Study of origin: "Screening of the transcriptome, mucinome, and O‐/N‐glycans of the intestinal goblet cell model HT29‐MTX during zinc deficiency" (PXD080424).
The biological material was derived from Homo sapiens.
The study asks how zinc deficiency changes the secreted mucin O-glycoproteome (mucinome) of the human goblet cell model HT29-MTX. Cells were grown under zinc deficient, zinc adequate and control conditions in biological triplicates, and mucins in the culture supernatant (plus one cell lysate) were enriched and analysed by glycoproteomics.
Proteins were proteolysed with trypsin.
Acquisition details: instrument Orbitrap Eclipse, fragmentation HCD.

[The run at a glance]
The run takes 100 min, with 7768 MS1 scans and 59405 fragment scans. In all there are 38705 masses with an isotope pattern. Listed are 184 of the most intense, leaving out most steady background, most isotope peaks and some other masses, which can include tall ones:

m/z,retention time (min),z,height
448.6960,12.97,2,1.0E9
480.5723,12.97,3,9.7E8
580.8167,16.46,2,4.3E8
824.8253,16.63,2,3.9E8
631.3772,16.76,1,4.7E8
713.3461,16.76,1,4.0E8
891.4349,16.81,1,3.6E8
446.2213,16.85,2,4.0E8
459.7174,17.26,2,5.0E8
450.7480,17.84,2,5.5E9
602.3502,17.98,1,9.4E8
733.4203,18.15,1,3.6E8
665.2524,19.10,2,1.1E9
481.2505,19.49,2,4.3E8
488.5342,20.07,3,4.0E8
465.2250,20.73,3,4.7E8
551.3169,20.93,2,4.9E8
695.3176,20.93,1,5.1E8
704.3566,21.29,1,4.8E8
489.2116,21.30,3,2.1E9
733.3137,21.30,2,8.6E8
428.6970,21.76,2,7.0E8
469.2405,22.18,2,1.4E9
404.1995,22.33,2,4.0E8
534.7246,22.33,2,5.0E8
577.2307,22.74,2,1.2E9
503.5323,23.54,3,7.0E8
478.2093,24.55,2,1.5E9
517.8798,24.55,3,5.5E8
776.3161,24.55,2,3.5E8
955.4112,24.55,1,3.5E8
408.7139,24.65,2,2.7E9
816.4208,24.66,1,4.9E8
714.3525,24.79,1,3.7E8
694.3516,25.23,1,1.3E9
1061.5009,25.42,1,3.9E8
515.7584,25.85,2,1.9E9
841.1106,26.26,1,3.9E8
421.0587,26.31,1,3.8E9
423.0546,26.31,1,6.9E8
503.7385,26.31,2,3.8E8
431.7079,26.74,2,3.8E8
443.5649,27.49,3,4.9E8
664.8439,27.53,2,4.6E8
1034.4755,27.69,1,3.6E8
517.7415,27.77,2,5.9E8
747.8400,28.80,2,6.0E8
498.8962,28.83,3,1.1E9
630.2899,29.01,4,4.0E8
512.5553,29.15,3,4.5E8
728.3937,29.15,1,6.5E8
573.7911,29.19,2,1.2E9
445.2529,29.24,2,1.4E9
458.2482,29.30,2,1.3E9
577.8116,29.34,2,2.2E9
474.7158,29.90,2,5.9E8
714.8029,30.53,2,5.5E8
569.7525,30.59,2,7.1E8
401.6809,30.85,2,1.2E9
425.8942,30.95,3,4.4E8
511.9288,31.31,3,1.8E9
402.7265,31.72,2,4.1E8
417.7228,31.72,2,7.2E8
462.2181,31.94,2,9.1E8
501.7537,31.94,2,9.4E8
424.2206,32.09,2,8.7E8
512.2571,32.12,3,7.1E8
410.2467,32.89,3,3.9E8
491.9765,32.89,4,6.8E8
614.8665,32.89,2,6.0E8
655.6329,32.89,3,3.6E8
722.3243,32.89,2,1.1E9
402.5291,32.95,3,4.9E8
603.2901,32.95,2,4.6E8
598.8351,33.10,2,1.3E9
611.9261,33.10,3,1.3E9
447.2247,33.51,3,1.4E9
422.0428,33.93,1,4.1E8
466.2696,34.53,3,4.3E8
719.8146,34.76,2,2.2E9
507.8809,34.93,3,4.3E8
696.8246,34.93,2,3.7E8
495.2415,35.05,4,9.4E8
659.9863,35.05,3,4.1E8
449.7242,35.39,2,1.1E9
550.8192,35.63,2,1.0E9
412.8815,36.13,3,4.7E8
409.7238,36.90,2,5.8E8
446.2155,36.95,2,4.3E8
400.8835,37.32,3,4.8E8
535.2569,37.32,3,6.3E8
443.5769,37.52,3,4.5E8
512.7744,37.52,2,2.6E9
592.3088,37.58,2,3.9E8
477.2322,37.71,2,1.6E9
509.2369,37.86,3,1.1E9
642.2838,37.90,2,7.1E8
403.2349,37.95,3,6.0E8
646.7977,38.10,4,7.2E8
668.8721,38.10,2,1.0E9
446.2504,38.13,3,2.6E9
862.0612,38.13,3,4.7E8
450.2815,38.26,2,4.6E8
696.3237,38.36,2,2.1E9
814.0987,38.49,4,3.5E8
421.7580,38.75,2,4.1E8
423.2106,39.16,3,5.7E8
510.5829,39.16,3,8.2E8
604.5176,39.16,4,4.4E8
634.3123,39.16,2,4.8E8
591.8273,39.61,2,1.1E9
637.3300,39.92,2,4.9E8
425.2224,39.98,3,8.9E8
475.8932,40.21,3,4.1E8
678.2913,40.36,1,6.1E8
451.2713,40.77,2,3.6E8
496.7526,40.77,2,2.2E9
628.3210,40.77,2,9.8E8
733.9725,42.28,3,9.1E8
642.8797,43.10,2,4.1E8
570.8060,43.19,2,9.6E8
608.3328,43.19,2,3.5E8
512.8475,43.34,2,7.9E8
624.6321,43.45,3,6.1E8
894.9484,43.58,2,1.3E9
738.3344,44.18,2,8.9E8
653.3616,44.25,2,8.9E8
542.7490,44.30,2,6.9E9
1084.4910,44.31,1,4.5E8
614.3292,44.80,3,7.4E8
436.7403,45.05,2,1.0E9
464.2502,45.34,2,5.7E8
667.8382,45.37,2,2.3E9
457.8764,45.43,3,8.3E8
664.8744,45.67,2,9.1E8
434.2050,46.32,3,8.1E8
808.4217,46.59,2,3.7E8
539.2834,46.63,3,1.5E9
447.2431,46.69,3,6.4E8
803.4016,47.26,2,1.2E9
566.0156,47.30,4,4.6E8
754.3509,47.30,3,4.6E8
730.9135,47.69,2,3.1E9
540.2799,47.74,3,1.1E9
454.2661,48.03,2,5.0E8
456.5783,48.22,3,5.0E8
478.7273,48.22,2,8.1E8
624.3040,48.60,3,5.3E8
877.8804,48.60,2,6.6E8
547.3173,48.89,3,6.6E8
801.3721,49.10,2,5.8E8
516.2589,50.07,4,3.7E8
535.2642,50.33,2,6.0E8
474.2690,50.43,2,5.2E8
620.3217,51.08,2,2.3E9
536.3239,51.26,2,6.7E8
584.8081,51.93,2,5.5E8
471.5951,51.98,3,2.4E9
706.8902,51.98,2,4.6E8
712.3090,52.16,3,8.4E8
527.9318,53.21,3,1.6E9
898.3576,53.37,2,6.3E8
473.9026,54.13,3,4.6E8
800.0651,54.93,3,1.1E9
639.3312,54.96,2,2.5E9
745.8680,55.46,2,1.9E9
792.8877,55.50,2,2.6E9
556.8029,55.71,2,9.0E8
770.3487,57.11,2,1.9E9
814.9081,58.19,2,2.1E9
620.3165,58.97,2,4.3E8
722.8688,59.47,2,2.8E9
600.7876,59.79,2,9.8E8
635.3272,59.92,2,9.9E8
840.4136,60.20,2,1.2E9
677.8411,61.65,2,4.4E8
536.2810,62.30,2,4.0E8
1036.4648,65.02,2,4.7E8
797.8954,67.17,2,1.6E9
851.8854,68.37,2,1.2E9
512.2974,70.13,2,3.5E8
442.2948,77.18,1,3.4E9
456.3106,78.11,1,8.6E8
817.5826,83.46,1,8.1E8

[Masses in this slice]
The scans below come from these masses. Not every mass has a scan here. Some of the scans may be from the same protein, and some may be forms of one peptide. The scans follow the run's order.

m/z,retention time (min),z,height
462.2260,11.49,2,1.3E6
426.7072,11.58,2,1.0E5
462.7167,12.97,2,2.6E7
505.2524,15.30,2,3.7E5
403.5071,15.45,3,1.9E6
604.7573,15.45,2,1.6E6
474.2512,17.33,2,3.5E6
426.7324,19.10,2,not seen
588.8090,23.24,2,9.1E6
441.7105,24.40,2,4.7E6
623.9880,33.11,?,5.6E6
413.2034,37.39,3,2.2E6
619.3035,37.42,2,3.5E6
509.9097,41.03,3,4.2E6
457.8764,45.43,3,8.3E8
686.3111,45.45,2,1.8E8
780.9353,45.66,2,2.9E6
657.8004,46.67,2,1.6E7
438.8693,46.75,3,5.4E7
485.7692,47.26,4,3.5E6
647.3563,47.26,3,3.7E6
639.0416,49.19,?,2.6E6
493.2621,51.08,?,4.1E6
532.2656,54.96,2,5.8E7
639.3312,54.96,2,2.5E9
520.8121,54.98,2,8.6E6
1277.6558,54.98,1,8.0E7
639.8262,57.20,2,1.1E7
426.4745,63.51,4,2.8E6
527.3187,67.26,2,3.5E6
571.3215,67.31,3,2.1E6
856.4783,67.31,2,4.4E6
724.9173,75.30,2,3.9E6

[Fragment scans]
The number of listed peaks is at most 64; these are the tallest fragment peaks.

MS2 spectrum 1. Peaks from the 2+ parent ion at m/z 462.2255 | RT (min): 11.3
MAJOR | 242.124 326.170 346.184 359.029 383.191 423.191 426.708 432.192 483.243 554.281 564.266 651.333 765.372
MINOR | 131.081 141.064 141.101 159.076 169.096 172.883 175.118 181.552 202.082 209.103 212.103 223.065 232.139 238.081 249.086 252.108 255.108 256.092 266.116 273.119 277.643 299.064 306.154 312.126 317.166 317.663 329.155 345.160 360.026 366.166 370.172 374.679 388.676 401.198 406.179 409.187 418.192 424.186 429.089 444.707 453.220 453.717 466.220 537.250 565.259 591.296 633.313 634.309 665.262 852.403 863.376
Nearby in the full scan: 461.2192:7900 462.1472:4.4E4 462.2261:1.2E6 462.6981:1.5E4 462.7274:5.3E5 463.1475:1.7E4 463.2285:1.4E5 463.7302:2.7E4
Candidates: {"ASNPAHNGR": 0.99}
Labelled peaks:
ion	m/z
y1 +R	175.118
y2 +G	232.139
y3 +N	346.184
y4 +H	483.243
y4²⁺	242.124
y5 +A	554.281
y5²⁺	277.643
y6 +P	651.333
y6²⁺	326.170
y7 +N	765.372
y7²⁺	383.191
y8 +S	852.403
y8²⁺	426.708
b2 +AS	159.076
b3 +N	273.119
b4 +P	370.172
y3-NH3	329.155
y4-NH3	466.220
y5-NH3	537.250
y6-NH3	634.309
y7-NH3²⁺	374.679
y8-NH3²⁺	418.192
b2-H2O	141.064
b3-H2O	255.108
b3-NH3	256.092
b5-NH3	424.186
b8-H2O²⁺	366.166
a2	131.081
prec-H2O²⁺	453.220
prec-NH3²⁺	453.717
internal PA-CO	141.101
internal PA	169.096
internal SN	202.082
internal AH	209.103
internal NP	212.103
internal HN	252.108
internal PAH	306.154

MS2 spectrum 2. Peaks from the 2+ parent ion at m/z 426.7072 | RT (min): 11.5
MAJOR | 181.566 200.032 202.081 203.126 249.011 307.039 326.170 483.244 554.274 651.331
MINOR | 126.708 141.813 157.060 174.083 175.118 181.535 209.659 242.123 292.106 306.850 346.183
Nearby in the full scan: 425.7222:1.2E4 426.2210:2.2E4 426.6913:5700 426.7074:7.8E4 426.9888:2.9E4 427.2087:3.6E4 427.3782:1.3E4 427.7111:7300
Against scan 1, this peptide measures about 71.04 Da lighter. Shared peaks include scan 1's y1, y3, y4, y4²⁺, y5, y6 and y6²⁺. Shifted by that mass: scan 1's b3 to 202.081 (b2 here).
Candidates: {"SNPAHNGR": 0.99}
Labelled peaks:
ion	m/z
y1 +R	175.118
y3 +NG	346.183
y4 +H	483.244
y4²⁺	242.123
y5 +A	554.274
y6 +P	651.331
y6²⁺	326.170
b2 +SN	202.081

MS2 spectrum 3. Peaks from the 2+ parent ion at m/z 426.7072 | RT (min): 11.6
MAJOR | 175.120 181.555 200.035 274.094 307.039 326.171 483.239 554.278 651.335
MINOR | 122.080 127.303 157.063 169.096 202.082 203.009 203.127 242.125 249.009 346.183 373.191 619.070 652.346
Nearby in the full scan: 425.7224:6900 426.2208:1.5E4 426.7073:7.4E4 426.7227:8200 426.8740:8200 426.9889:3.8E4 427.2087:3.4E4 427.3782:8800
The same precursor as scan 2 and at about the same time. Shared peaks include scan 2's b2, y1, y3, y4, y4²⁺, y5, y6 and y6²⁺.
Candidates: {"SNPAHNGR": 0.99}
Labelled peaks:
ion	m/z
y1 +R	175.120
y3 +NG	346.183
y4 +H	483.239
y4²⁺	242.125
y5 +A	554.278
y6 +P	651.335
y6²⁺	326.171
b2 +SN	202.082

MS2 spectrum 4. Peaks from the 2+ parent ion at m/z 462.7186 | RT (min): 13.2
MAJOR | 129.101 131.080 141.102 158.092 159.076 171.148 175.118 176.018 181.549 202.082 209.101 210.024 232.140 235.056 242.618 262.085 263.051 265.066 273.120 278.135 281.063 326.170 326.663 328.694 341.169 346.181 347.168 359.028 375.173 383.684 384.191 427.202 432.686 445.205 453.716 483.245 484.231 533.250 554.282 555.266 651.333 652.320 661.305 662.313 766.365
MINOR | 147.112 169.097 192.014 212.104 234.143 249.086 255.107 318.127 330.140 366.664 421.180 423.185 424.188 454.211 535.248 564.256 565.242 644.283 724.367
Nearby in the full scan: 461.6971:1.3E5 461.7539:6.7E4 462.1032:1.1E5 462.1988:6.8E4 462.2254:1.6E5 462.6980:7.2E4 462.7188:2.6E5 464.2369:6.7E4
Against scan 1, the neutral mass is about 0.99 Da heavier. Recurring here: scan 1's b2, b3, y1 and y2. Moved by the same mass, divided by the ion's charge: scan 1's y3 to 347.168, y4 to 484.231, y4²⁺ to 242.618, y5 to 555.266, y5²⁺ to 278.135.
Candidates: {"ASNPAHN(deam)GR": 0.99}
Labelled peaks:
ion	m/z
y1 +R	175.118
y2 +G	232.140
y3 +N(deam)	347.168
y4 +H	484.231
y4²⁺	242.618
y5 +A	555.266
y5²⁺	278.135
y6 +P	652.320
y6²⁺	326.663
y7 +N	766.365
y7²⁺	383.684
y8²⁺ +S	427.202
b2 +AS	159.076
b3 +N	273.120
y1-NH3	158.092
y3-NH3	330.140
y7-NH3²⁺	375.173
b3-H2O	255.107
b5-NH3	424.188
b8-H2O²⁺	366.664
a2	131.080
prec-H2O²⁺	453.716
prec-NH3²⁺	454.211
internal PA-CO	141.102
internal PA	169.097
internal SN	202.082
internal NP	212.104

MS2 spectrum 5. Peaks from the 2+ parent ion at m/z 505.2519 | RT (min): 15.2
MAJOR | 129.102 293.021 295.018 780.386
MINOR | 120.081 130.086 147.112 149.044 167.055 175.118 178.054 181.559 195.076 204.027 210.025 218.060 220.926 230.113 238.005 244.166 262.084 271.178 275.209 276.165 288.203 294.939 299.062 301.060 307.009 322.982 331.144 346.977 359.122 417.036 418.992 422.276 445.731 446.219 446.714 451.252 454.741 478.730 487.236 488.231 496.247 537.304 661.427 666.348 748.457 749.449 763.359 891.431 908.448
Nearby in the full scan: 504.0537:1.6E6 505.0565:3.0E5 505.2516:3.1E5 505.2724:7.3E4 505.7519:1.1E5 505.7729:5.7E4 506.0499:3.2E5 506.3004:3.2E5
Candidates: {"TQNEDFKK": 0.90}
Labelled peaks:
ion	m/z
y1 +K	147.112
y2 +K	275.209
y3 +F	422.276
y4 +D	537.304
y5 +E	666.348
y6 +N	780.386
y7 +Q	908.448
b2 +TQ	230.113
y1-H2O	129.102
y1-NH3	130.086
y6-NH3	763.359
y7-NH3	891.431
y7-NH3²⁺	446.219
prec-H2O²⁺	496.247
immonium F	120.081

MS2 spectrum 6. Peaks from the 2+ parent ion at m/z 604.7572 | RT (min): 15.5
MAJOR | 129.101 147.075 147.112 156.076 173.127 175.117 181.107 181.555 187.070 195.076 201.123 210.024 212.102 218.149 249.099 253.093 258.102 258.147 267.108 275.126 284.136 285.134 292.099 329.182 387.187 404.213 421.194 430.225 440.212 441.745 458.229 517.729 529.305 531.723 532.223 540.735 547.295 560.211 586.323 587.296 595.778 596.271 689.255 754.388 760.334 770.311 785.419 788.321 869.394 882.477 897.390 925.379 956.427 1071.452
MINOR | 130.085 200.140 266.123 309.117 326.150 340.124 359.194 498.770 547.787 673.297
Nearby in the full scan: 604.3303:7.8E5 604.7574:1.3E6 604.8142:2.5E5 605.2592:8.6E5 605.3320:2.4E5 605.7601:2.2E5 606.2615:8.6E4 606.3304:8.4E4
Candidates: {"HDSGYEVHHQ": 0.99}
Labelled peaks:
ion	m/z
y1 +Q	147.075
y2 +H	284.136
y3 +H	421.194
y7	869.394
y8 +S	956.427
y9 +D	1071.452
b2 +HD	253.093
b3 +S	340.124
b5 +GY	560.211
b6 +E	689.255
b7 +V	788.321
b8 +H	925.379
b9²⁺ +H	531.723
y2-H2O	266.123
y2-NH3	267.108
b7-H2O	770.311
a8	897.390
b9²⁺ isotope	532.223

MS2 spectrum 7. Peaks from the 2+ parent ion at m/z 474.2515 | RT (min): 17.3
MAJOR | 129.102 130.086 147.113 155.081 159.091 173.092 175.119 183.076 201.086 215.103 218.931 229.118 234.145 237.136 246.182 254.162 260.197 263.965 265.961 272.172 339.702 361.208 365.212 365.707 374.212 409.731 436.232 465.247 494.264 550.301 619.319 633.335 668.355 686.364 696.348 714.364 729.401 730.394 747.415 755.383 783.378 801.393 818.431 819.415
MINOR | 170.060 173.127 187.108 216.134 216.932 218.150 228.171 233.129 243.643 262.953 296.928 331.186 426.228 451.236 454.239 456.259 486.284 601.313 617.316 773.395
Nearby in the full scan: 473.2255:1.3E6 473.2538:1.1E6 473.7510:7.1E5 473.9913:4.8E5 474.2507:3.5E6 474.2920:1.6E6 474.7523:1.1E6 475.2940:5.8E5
Candidates: {"EAPRPYSK": 0.98}
Labelled peaks:
ion	m/z
y1 +K	147.113
y2 +S	234.145
y4 +PY	494.264
y6 +PR	747.415
y6²⁺	374.212
y7²⁺ +A	409.731
b2 +EA	201.086
b4 +PR	454.239
b6 +PY	714.364
b7 +S	801.393
y1-H2O	129.102
y1-NH3	130.086
y2-H2O	216.134
y5-NH3	633.335
y6-H2O	729.401
y6-NH3	730.394
y6-H2O²⁺	365.212
b2-H2O	183.076
b4-H2O	436.232
b6-H2O	696.348
b7-H2O	783.378
a2	173.092
a6	686.364
a7	773.395
prec-H2O²⁺	465.247
internal PR	254.162
internal PRPYS	601.313

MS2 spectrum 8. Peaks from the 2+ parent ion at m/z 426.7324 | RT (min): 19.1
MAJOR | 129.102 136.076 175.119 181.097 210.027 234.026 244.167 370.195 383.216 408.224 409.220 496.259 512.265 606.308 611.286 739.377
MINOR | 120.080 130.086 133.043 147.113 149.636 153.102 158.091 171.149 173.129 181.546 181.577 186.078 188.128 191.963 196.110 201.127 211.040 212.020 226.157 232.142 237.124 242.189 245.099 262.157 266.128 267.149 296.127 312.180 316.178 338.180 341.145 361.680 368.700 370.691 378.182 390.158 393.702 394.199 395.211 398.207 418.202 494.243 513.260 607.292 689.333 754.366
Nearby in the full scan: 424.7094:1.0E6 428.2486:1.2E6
Candidates: {"IKDTYGR": 0.99}
Labelled peaks:
ion	m/z
y1 +R	175.119
y2 +G	232.142
y3 +Y	395.211
y4 +T	496.259
y5 +D	611.286
y6 +K	739.377
y6²⁺	370.195
b2 +IK	242.189
y1-NH3	158.091
y3-NH3	378.182
y6-NH3²⁺	361.680
immonium Y	136.076

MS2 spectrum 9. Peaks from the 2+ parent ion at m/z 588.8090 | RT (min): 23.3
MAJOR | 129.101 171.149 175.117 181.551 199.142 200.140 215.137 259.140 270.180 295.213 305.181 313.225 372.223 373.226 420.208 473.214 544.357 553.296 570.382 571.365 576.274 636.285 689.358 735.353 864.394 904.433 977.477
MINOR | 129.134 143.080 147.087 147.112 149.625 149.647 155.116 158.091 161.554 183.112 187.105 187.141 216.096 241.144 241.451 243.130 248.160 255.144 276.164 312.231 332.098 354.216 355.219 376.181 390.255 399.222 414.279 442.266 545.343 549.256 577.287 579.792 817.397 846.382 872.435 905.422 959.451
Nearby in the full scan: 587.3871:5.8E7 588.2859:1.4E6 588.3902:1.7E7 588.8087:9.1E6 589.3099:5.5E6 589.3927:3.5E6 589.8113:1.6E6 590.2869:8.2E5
Candidates: {"AKIEVSEDGTK": 0.99}
Labelled peaks:
ion	m/z
y1 +K	147.112
y2 +T	248.160
y3 +G	305.181
y4 +D	420.208
y5 +E	549.256
y6 +S	636.285
y7 +V	735.353
y8 +E	864.394
y9 +I	977.477
y10²⁺ +K	553.296
b2 +AK	200.140
b3 +I	313.225
b4 +E	442.266
b8	872.435
y1-H2O	129.101
y8-H2O	846.382
b2-NH3	183.112
b3-H2O	295.213

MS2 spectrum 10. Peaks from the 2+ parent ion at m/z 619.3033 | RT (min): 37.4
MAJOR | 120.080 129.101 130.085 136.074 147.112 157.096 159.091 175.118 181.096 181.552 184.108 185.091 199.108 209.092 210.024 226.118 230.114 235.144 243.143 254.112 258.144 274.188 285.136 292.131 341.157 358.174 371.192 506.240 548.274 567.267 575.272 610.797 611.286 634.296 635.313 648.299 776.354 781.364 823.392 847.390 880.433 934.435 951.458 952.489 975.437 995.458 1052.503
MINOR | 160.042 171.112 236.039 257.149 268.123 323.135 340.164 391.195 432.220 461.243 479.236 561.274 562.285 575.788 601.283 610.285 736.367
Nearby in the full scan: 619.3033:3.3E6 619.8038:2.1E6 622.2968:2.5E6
Candidates: {"NKDVFQCEVR": 0.99}
Labelled peaks:
ion	m/z
y1 +R	175.118
y2 +V	274.188
y4 +CE	506.240
y5 +Q	634.296
y6 +F	781.364
y7 +V	880.433
y8 +D	995.458
y9²⁺ +K	562.285
b2 +NK	243.143
b3 +D	358.174
b2-NH3	226.118
b3-H2O	340.164
prec-NH3²⁺	610.797
immonium F	120.080

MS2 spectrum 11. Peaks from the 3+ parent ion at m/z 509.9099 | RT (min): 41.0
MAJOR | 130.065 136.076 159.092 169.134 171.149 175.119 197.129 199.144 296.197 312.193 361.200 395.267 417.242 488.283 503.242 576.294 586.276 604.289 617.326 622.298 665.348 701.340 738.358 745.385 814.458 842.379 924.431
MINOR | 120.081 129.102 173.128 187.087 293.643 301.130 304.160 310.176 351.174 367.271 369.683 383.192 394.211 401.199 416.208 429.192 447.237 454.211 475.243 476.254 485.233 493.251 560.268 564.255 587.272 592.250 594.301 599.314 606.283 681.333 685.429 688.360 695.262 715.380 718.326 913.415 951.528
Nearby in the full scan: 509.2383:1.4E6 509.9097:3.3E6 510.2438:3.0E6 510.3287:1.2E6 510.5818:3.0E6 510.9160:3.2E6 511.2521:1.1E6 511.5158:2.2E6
Candidates: {"RVC(cam)STWGSFHYK": 0.99}
Labelled peaks:
ion	m/z
y2 +YK	310.176
y3 +H	447.237
y4 +F	594.301
y5 +S	681.333
y6 +G	738.358
y6²⁺	369.683
y7 +W	924.431
b3 +RVC(cam)	416.208
b4 +S	503.242
b5 +T	604.289
y1-H2O	129.102
y4-H2O	576.294
y7-NH3²⁺	454.211
b2-NH3²⁺	120.081
b4-H2O	485.233
b5-H2O	586.276
b5-H2O²⁺	293.643
a4	475.243
internal GSFH	429.192
immonium Y	136.076
immonium W	159.092

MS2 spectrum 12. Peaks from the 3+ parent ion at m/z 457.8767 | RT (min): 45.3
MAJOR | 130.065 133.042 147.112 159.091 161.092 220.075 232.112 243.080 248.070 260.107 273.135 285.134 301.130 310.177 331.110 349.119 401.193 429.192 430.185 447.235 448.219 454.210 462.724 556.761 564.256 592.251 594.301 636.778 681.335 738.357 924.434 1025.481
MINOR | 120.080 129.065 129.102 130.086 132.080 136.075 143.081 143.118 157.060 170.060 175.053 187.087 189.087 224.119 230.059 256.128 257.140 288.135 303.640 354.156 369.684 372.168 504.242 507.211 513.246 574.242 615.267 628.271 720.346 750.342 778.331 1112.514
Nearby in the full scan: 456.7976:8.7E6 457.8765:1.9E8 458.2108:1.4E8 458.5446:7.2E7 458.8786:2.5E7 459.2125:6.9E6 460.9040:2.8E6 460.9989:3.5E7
Compared with scan 11, the neutral mass is about 156.10 Da lighter. The peaks in common include scan 11's y2, y3, y4, y5, y6, y6²⁺ and y7. Shifted by that mass: scan 11's b3 to 260.107 (b2 here).
Candidates: {"VC(cam)STWGSFHYK": 0.99}
Labelled peaks:
ion	m/z
y1 +K	147.112
y2 +Y	310.177
y3 +H	447.235
y3²⁺	224.119
y4 +F	594.301
y5 +S	681.335
y6 +G	738.357
y6²⁺	369.684
y7 +W	924.434
y7²⁺	462.724
y8 +T	1025.481
y8²⁺	513.246
y9 +S	1112.514
y9²⁺	556.761
y10²⁺ +C(cam)	636.778
b2 +VC(cam)	260.107
b7	778.331
y1-H2O	129.102
y1-NH3	130.086
y6-H2O	720.346
y7-NH3²⁺	454.210
y8-H2O²⁺	504.242
y10-NH3²⁺	628.271
a2	232.112
internal ST-CO	161.092
internal ST	189.087
internal C(cam)S-CO	220.075
internal C(cam)S-H2O	230.059
internal C(cam)S	248.070
internal FH-CO	257.140
internal HY-CO	273.135
internal FH	285.134
internal TW	288.135
internal HY	301.130
internal C(cam)ST-H2O	331.110
internal C(cam)ST	349.119
internal SFH-H2O	354.156
internal SFH	372.168
immonium F	120.080
immonium C(cam)	133.042
immonium Y	136.075
immonium W	159.091

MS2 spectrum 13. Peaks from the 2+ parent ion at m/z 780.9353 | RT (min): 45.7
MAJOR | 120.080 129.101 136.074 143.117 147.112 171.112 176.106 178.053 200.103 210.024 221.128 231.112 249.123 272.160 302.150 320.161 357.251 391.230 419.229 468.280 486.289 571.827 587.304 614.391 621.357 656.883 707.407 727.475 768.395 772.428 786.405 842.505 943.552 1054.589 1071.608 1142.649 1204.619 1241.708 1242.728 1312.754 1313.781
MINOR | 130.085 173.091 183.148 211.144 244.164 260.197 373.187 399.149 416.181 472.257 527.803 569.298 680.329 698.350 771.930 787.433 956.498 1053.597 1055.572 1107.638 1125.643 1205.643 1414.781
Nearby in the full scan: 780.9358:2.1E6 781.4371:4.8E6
Candidates: {"FTAVAQTDLKEPLK": 0.99}
Labelled peaks:
ion	m/z
y1 +K	147.112
y2 +L	260.197
y3 +P	357.251
y4 +E	486.289
y5 +K	614.391
y6 +L	727.475
y7 +D	842.505
y8 +T	943.552
y9 +Q	1071.608
y10 +A	1142.649
y10²⁺	571.827
y11 +V	1241.708
y11²⁺	621.357
y12 +A	1312.754
y12²⁺	656.883
y13²⁺ +T	707.407
b2 +FT	249.123
b3 +A	320.161
b4 +V	419.229
b11	1204.619
b13 +PL	1414.781
y1-NH3	130.085
y4-H2O	468.280
y9-H2O	1053.597
y9-NH3	1054.589
b2-H2O	231.112
b3-H2O	302.150
b5-H2O	472.257
a2	221.128
prec-H2O²⁺	771.930
prec-NH3²⁺	772.428
internal AV-CO	143.117
internal AV	171.112
internal TA	173.091
internal PL-CO	183.148
internal AQ	200.103
internal PL	211.144
internal TAV	272.160
internal AQTD	416.181
immonium F	120.080

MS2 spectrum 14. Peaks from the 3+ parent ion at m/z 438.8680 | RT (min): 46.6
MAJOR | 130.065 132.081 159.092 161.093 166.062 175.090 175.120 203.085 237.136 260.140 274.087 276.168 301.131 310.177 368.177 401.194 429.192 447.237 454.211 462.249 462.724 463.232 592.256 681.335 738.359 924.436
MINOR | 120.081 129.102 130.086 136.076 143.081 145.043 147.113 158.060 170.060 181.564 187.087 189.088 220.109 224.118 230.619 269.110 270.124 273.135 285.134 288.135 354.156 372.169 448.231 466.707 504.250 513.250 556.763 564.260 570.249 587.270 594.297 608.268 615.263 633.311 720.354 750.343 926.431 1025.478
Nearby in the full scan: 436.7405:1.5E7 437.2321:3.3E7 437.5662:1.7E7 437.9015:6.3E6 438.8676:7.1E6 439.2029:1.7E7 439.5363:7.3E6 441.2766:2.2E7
Compared with scan 12, the neutral mass is about 57.03 Da lighter. Recurring here: that scan's y4, y5, y6, y7, y7²⁺, y8, y8²⁺ and y9²⁺. Shifted by that mass, divided by the ion's charge: that scan's b2 to 203.085, y10²⁺ to 608.268.
Candidates: {"VCSTWGSFHYK": 0.99}
Labelled peaks:
ion	m/z
y1 +K	147.113
y2 +Y	310.177
y3 +H	447.237
y3²⁺	224.118
y4 +F	594.297
y5 +S	681.335
y6 +G	738.359
y7 +W	924.436
y7²⁺	462.724
y8 +T	1025.478
y8²⁺	513.250
y9²⁺ +S	556.763
y10²⁺ +C	608.268
b2 +VC	203.085
y1-H2O	129.102
y1-NH3	130.086
y6-H2O	720.354
y7-NH3²⁺	454.211
y8-H2O²⁺	504.250
a2	175.090
internal ST-CO	161.093
internal ST	189.088
internal TW-CO	260.140
internal TW-H2O	270.124
internal HY-CO	273.135
internal FH	285.134
internal TW	288.135
internal HY	301.131
internal SFH-H2O	354.156
internal SFH	372.169
internal GSFH	429.192
immonium F	120.081
immonium Y	136.076
immonium W	159.092

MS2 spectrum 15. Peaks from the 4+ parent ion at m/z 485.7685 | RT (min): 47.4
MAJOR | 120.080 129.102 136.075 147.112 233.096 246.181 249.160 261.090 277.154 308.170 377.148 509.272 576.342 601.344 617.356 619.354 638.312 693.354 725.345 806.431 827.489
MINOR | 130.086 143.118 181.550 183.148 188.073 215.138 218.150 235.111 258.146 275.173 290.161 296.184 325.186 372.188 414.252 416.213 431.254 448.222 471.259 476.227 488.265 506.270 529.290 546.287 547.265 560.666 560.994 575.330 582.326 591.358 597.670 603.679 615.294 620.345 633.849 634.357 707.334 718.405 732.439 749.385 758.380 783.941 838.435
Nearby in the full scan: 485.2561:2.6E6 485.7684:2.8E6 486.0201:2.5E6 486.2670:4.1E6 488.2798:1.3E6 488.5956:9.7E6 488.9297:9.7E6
Candidates: {"MEIATKDPLNPIKQDVK": 0.99}
Labelled peaks:
ion	m/z
y1 +K	147.112
y2 +V	246.181
y5 +KQD	617.356
y7 +PI	827.489
y7²⁺	414.252
y10²⁺ +PLN	576.342
y11²⁺ +D	633.849
y14²⁺ +ATK	783.941
y15³⁺ +I	560.666
y16³⁺ +E	603.679
b2 +ME	261.090
y1-H2O	129.102
y1-NH3	130.086
y4-H2O	471.259
a2	233.096
Further peaks fit a co-eluting peptide: GIHPTIISESFQK, 3+, precursor 486.26. Ions: y2 275.173, b3 308.170, b5 506.270, y4 509.272, b6 619.354, y5 638.312, y6 725.345, b7 732.439, y7 838.435

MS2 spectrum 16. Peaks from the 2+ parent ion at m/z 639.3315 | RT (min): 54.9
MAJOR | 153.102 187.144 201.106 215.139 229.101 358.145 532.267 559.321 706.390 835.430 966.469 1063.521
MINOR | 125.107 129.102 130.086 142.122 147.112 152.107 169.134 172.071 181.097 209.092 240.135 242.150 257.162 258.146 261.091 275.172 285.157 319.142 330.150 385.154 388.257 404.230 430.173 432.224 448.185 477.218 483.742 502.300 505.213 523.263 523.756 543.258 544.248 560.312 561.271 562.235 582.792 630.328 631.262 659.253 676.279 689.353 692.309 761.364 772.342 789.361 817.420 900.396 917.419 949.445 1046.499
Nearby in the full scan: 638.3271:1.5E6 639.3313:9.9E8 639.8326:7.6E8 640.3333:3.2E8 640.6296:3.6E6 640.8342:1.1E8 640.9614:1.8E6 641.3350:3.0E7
Candidates: {"LTPMEFGNLQK": 0.99}
Labelled peaks:
ion	m/z
y1 +K	147.112
y2 +Q	275.172
y3 +L	388.257
y4 +N	502.300
y5 +G	559.321
y6 +F	706.390
y7 +E	835.430
y8 +M	966.469
y8²⁺	483.742
y9 +P	1063.521
y9²⁺	532.267
y10²⁺ +T	582.792
b2 +LT	215.139
y1-H2O	129.102
y1-NH3	130.086
y2-H2O	257.162
y2-NH3	258.146
y7-H2O	817.420
y8-NH3	949.445
y9-NH3	1046.499
y9-H2O²⁺	523.263
y9-NH3²⁺	523.756
a2	187.144
prec-H2O²⁺	630.328
internal GN	172.071
internal PM-CO	201.106
internal PM	229.101
internal LQ	242.150
internal ME	261.091
internal GNL	285.157
internal FGN	319.142
internal TPM	330.150
internal PME	358.145
internal FGNL	432.224
internal EFGN	448.185
internal PMEF	505.213
internal PMEFG	562.235
internal PMEFGN	676.279

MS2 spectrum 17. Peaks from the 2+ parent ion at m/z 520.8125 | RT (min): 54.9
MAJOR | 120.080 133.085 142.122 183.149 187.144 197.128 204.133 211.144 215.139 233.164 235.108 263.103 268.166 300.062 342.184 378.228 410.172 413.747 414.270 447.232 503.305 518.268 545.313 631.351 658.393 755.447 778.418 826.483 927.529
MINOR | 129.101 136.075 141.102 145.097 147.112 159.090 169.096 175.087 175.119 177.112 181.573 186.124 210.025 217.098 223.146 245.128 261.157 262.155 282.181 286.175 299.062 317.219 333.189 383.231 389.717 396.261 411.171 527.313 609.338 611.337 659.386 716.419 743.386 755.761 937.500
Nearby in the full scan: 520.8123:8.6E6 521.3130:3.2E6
Candidates: {"ITAPLMPLGK": 0.99}
Labelled peaks:
ion	m/z
y1 +K	147.112
y2 +G	204.133
y3 +L	317.219
y4 +P	414.270
y5 +M	545.313
y6 +L	658.393
y7 +P	755.447
y7²⁺	378.228
y8 +A	826.483
y8²⁺	413.747
y9 +T	927.529
b2 +IT	215.139
b3 +A	286.175
b4 +P	383.231
y1-H2O	129.101
y2-H2O	186.124
y4-H2O	396.261
b2-H2O	197.128
b3-H2O	268.166
b6-H2O	609.338
a2	187.144
internal AP-CO	141.102
internal AP	169.096
internal PL-CO	183.149
internal PL	211.144
internal APL	282.181
internal PLM	342.184

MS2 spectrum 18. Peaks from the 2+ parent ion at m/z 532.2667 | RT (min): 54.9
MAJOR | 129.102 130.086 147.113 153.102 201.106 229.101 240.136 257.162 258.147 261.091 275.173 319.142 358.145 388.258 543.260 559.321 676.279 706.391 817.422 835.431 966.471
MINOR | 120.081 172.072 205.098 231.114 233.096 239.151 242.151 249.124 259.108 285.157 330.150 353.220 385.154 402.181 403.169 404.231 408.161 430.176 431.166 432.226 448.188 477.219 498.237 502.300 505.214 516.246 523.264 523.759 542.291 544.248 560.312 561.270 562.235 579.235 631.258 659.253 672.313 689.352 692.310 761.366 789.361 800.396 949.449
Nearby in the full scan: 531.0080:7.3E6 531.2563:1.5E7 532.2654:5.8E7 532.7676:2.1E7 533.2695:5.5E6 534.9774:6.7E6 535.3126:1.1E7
Against scan 16, the neutral mass is about 214.13 Da lighter. The two peak together, so the shorter may have broken off the longer in the ion source. The peaks in common include scan 16's y1, y2, y3, y4, y5, y6, y7 and y8.
Candidates: {"PMEFGNLQK": 0.99}
Labelled peaks:
ion	m/z
y1 +K	147.113
y2 +Q	275.173
y3 +L	388.258
y4 +N	502.300
y5 +G	559.321
y6 +F	706.391
y7 +E	835.431
y8 +M	966.471
b2 +PM	229.101
b3 +E	358.145
b4 +F	505.214
b5 +G	562.235
b6 +N	676.279
b7 +L	789.361
y1-H2O	129.102
y1-NH3	130.086
y2-H2O	257.162
y2-NH3	258.147
y5-NH3	542.291
y7-H2O	817.422
y8-NH3	949.449
b6-NH3	659.253
a2	201.106
a3	330.150
a4	477.219
a7	761.366
prec-H2O²⁺	523.264
prec-NH3²⁺	523.759
internal GN	172.072
internal FG	205.098
internal ME-CO	233.096
internal LQ	242.151
internal ME	261.091
internal GNL	285.157
internal FGN	319.142
internal MEF	408.161
internal FGNL	432.226
internal EFGN	448.188
immonium F	120.081

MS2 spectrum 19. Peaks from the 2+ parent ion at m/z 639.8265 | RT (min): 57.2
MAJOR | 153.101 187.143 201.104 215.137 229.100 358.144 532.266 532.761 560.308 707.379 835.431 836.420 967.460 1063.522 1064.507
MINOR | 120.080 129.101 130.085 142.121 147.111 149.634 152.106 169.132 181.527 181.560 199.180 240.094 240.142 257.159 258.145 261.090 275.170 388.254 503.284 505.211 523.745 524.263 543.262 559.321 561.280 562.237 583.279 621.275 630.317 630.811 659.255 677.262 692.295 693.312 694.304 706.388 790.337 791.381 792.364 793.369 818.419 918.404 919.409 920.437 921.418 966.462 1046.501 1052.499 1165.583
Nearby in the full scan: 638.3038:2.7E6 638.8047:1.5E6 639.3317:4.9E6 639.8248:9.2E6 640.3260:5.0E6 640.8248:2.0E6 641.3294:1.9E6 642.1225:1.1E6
Relative to scan 16, the neutral mass is about 0.99 Da heavier. Recurring here: scan 16's b2, y1, y2 and y3. Moved by the same mass: scan 16's y4 to 503.284, y5 to 560.308, y6 to 707.379, y7 to 836.420, y8 to 967.460.
Candidates: {"LTPMEFGN(deam)LQK": 0.99}
Labelled peaks:
ion	m/z
y1 +K	147.111
y2 +Q	275.170
y3 +L	388.254
y4 +N(deam)	503.284
y5 +G	560.308
y6 +F	707.379
y7 +E	836.420
y8 +M	967.460
y9 +P	1064.507
y9²⁺	532.761
y10²⁺ +T	583.279
b2 +LT	215.137
y1-H2O	129.101
y1-NH3	130.085
y2-H2O	257.159
y2-NH3	258.145
y7-H2O	818.419
y9-H2O	1046.501
y9-H2O²⁺	523.745
a2	187.143
prec-H2O²⁺	630.811
internal PM-CO	201.104
internal PM	229.100
internal ME	261.090
internal PME	358.144
internal PMEF	505.211
internal PMEFG	562.237
internal PMEFGN(deam)	677.262
immonium F	120.080

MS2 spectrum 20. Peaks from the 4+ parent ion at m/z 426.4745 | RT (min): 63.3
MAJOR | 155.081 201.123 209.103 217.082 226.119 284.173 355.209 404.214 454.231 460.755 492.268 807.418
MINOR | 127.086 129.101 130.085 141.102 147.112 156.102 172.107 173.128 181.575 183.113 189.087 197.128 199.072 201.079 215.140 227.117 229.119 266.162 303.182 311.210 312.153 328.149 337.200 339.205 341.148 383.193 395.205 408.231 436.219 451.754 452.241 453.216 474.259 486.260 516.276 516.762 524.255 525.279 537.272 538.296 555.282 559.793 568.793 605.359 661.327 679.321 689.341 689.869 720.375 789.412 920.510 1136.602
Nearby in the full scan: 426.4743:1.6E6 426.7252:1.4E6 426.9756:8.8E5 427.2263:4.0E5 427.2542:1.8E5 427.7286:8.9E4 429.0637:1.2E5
Candidates: {"DLPGALSELSDLHAHK": 0.99}
Labelled peaks:
ion	m/z
y1 +K	147.112
y2 +H	284.173
y3 +A	355.209
y4 +H	492.268
y5 +L	605.359
y5²⁺	303.182
y6 +D	720.375
y7 +S	807.418
y7²⁺	404.214
y8 +L	920.510
y8²⁺	460.755
y9²⁺ +E	525.279
y10²⁺ +S	568.793
b2 +DL	229.119
b4 +PG	383.193
b5 +A	454.231
y1-H2O	129.101
y1-NH3	130.085
y2-H2O	266.162
y3-H2O	337.200
y4-H2O	474.259
y7-H2O	789.412
y7-H2O²⁺	395.205
y8-H2O²⁺	451.754
y8-NH3²⁺	452.241
y9-H2O²⁺	516.276
y9-NH3²⁺	516.762
y10-H2O²⁺	559.793
b5-H2O	436.219
a2	201.123
internal PG-CO	127.086
internal PG	155.081
internal SE-CO	189.087
internal SE-H2O	199.072
internal HA	209.103
internal SE	217.082
internal PGA	226.119
internal LPGA	339.205
internal PGALSE	555.282

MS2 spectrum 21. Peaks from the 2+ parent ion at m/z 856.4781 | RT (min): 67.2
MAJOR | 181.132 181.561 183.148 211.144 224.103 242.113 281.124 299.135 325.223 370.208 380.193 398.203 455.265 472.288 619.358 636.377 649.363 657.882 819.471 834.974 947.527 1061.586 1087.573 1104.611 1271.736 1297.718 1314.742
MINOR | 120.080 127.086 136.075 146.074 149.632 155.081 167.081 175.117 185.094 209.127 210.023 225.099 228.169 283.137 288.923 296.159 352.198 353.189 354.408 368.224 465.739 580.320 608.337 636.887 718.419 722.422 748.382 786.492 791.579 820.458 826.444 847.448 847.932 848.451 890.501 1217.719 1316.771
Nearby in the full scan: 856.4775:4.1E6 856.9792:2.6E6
Candidates: {"GPSGVPLR(cit)GATVFPSLR": 0.90}
Labelled peaks:
ion	m/z
y1 +R	175.117
y4 +PSL	472.288
y5 +F	619.358
y6 +V	718.419
y7 +T	819.471
y8 +A	890.501
y9 +G	947.527
y10 +R(cit)	1104.611
y11 +L	1217.719
y12 +P	1314.742
y12²⁺	657.882
b2 +GP	155.081
b3 +S	242.113
b4 +G	299.135
b5 +V	398.203
b7 +PL	608.337
y4-NH3	455.265
y10-NH3	1087.573
y12-NH3	1297.718
y12-NH3²⁺	649.363
b3-H2O	224.103
b4-H2O	281.124
b5-H2O	380.193
a2	127.086
a5	370.208
internal PS-H2O	167.081
internal PL-CO	183.148
internal PS	185.094
internal PL	211.144
immonium F	120.080

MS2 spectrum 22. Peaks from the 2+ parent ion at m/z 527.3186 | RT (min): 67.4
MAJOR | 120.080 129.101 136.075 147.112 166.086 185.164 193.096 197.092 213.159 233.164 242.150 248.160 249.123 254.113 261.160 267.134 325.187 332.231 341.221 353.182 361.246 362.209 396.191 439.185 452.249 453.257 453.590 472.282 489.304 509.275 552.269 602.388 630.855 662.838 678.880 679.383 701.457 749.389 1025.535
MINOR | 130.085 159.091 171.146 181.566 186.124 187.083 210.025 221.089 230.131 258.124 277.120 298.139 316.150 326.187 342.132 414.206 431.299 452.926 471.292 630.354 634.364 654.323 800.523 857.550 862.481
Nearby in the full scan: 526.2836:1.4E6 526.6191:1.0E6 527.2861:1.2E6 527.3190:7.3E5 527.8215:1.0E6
Candidates: {"VD(-h2o)GVVIQLTK": 0.90}
Labelled peaks:
ion	m/z
y1 +K	147.112
y2 +T	248.160
y3 +L	361.246
y4 +Q	489.304
y5 +I	602.388
y6 +V	701.457
y7 +V	800.523
y8 +G	857.550
b2 +VD(-h2o)	197.092
b3 +G	254.113
b4 +V	353.182
b5 +V	452.249
y1-H2O	129.101
y1-NH3	130.085
y4-H2O	471.292
y4-NH3	472.282
a4	325.187
internal VIQ	341.221

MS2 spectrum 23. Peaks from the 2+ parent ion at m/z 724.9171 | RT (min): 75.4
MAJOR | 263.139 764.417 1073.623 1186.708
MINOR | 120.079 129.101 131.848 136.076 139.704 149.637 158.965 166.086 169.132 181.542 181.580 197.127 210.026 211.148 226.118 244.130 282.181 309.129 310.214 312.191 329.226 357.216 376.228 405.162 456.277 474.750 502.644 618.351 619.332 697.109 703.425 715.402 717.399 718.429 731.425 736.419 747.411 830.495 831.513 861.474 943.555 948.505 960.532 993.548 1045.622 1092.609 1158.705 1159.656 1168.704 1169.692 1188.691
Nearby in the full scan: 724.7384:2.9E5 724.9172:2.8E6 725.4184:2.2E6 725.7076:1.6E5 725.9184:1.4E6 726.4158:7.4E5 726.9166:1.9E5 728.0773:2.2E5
Candidates: {"GSVLVNGHPVLLPF": 0.99}
Labelled peaks:
ion	m/z
y1 +F	166.086
y2 +P	263.139
y3 +L	376.228
y9	993.548
y10 +V	1092.609
b3 +GSV	244.130
b4 +L	357.216
b5 +V	456.277
b8 +NGH	764.417
b9 +P	861.474
b10 +V	960.532
b11 +L	1073.623
b12 +L	1186.708
y11-NH3	1188.691
b3-H2O	226.118
b12-H2O	1168.704
b12-NH3	1169.692
a8	736.419
a11	1045.622
a12	1158.705
internal PVL	310.214
immonium F	120.079

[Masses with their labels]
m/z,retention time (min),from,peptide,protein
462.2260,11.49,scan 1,ASNPAHNGR,MUC5AC
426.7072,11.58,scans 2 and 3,SNPAHNGR,MUC5AC
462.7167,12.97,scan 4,ASNPAHN(deam)GR,MUC5AC
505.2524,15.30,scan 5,TQNEDFKK,LAMA3
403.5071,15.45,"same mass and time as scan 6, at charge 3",HDSGYEVHHQ,APP
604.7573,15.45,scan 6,HDSGYEVHHQ,APP
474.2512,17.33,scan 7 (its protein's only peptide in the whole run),EAPRPYSK,ADAM9 (rests on one peptide)
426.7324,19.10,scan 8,IKDTYGR,LAMA3
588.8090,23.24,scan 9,AKIEVSEDGTK,SERPINE2
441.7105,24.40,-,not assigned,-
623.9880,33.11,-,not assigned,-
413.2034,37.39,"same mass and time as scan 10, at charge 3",NKDVFQCEVR,SERPINE2
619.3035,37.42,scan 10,NKDVFQCEVR,SERPINE2
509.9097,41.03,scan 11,RVC(cam)STWGSFHYK,MUC5AC
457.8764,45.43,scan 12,VC(cam)STWGSFHYK,MUC5AC
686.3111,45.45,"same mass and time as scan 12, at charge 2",VC(cam)STWGSFHYK,MUC5AC
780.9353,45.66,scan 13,FTAVAQTDLKEPLK,SERPINE2
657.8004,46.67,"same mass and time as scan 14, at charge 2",VCSTWGSFHYK,MUC5AC
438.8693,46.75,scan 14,VCSTWGSFHYK,MUC5AC
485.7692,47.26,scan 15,MEIATKDPLNPIKQDVK,PPA1
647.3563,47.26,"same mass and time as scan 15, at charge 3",MEIATKDPLNPIKQDVK,PPA1
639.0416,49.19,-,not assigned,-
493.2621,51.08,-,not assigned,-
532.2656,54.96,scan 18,PMEFGNLQK,MUC5AC
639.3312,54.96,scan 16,LTPMEFGNLQK,MUC5AC
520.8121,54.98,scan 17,ITAPLMPLGK,LAMC2
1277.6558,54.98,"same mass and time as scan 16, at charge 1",LTPMEFGNLQK,MUC5AC
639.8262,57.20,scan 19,LTPMEFGN(deam)LQK,MUC5AC
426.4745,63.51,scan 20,DLPGALSELSDLHAHK,"HBA of Bos taurus (or a close relative), a contaminant"
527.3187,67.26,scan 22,VD(-h2o)GVVIQLTK,MUC5AC
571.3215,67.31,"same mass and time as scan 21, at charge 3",GPSGVPLR(cit)GATVFPSLR,MUC5AC
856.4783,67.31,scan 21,GPSGVPLR(cit)GATVFPSLR,MUC5AC
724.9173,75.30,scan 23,GSVLVNGHPVLLPF,MUC5AC

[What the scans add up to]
- Scans 1, 2, 3, 4, 11, 12, 14, 16, 18, 19, 21, 22 and 23: 9 peptides of Mucin-5AC (MUC5AC, P98088). These scans cover residues 48-64, 71-90, 140-163 and 230-240 of its 5654 residues.
- Scans 5 and 8: 2 peptides of Laminin subunit alpha-3 (LAMA3, Q16787). These scans cover residues 2316-2330 of its 3333 residues.
- Scans 9, 10 and 13: 3 peptides of Glia-derived nexin (SERPINE2, P07093). These scans cover residues 130-139, 296-309 and 343-353 of its 398 residues.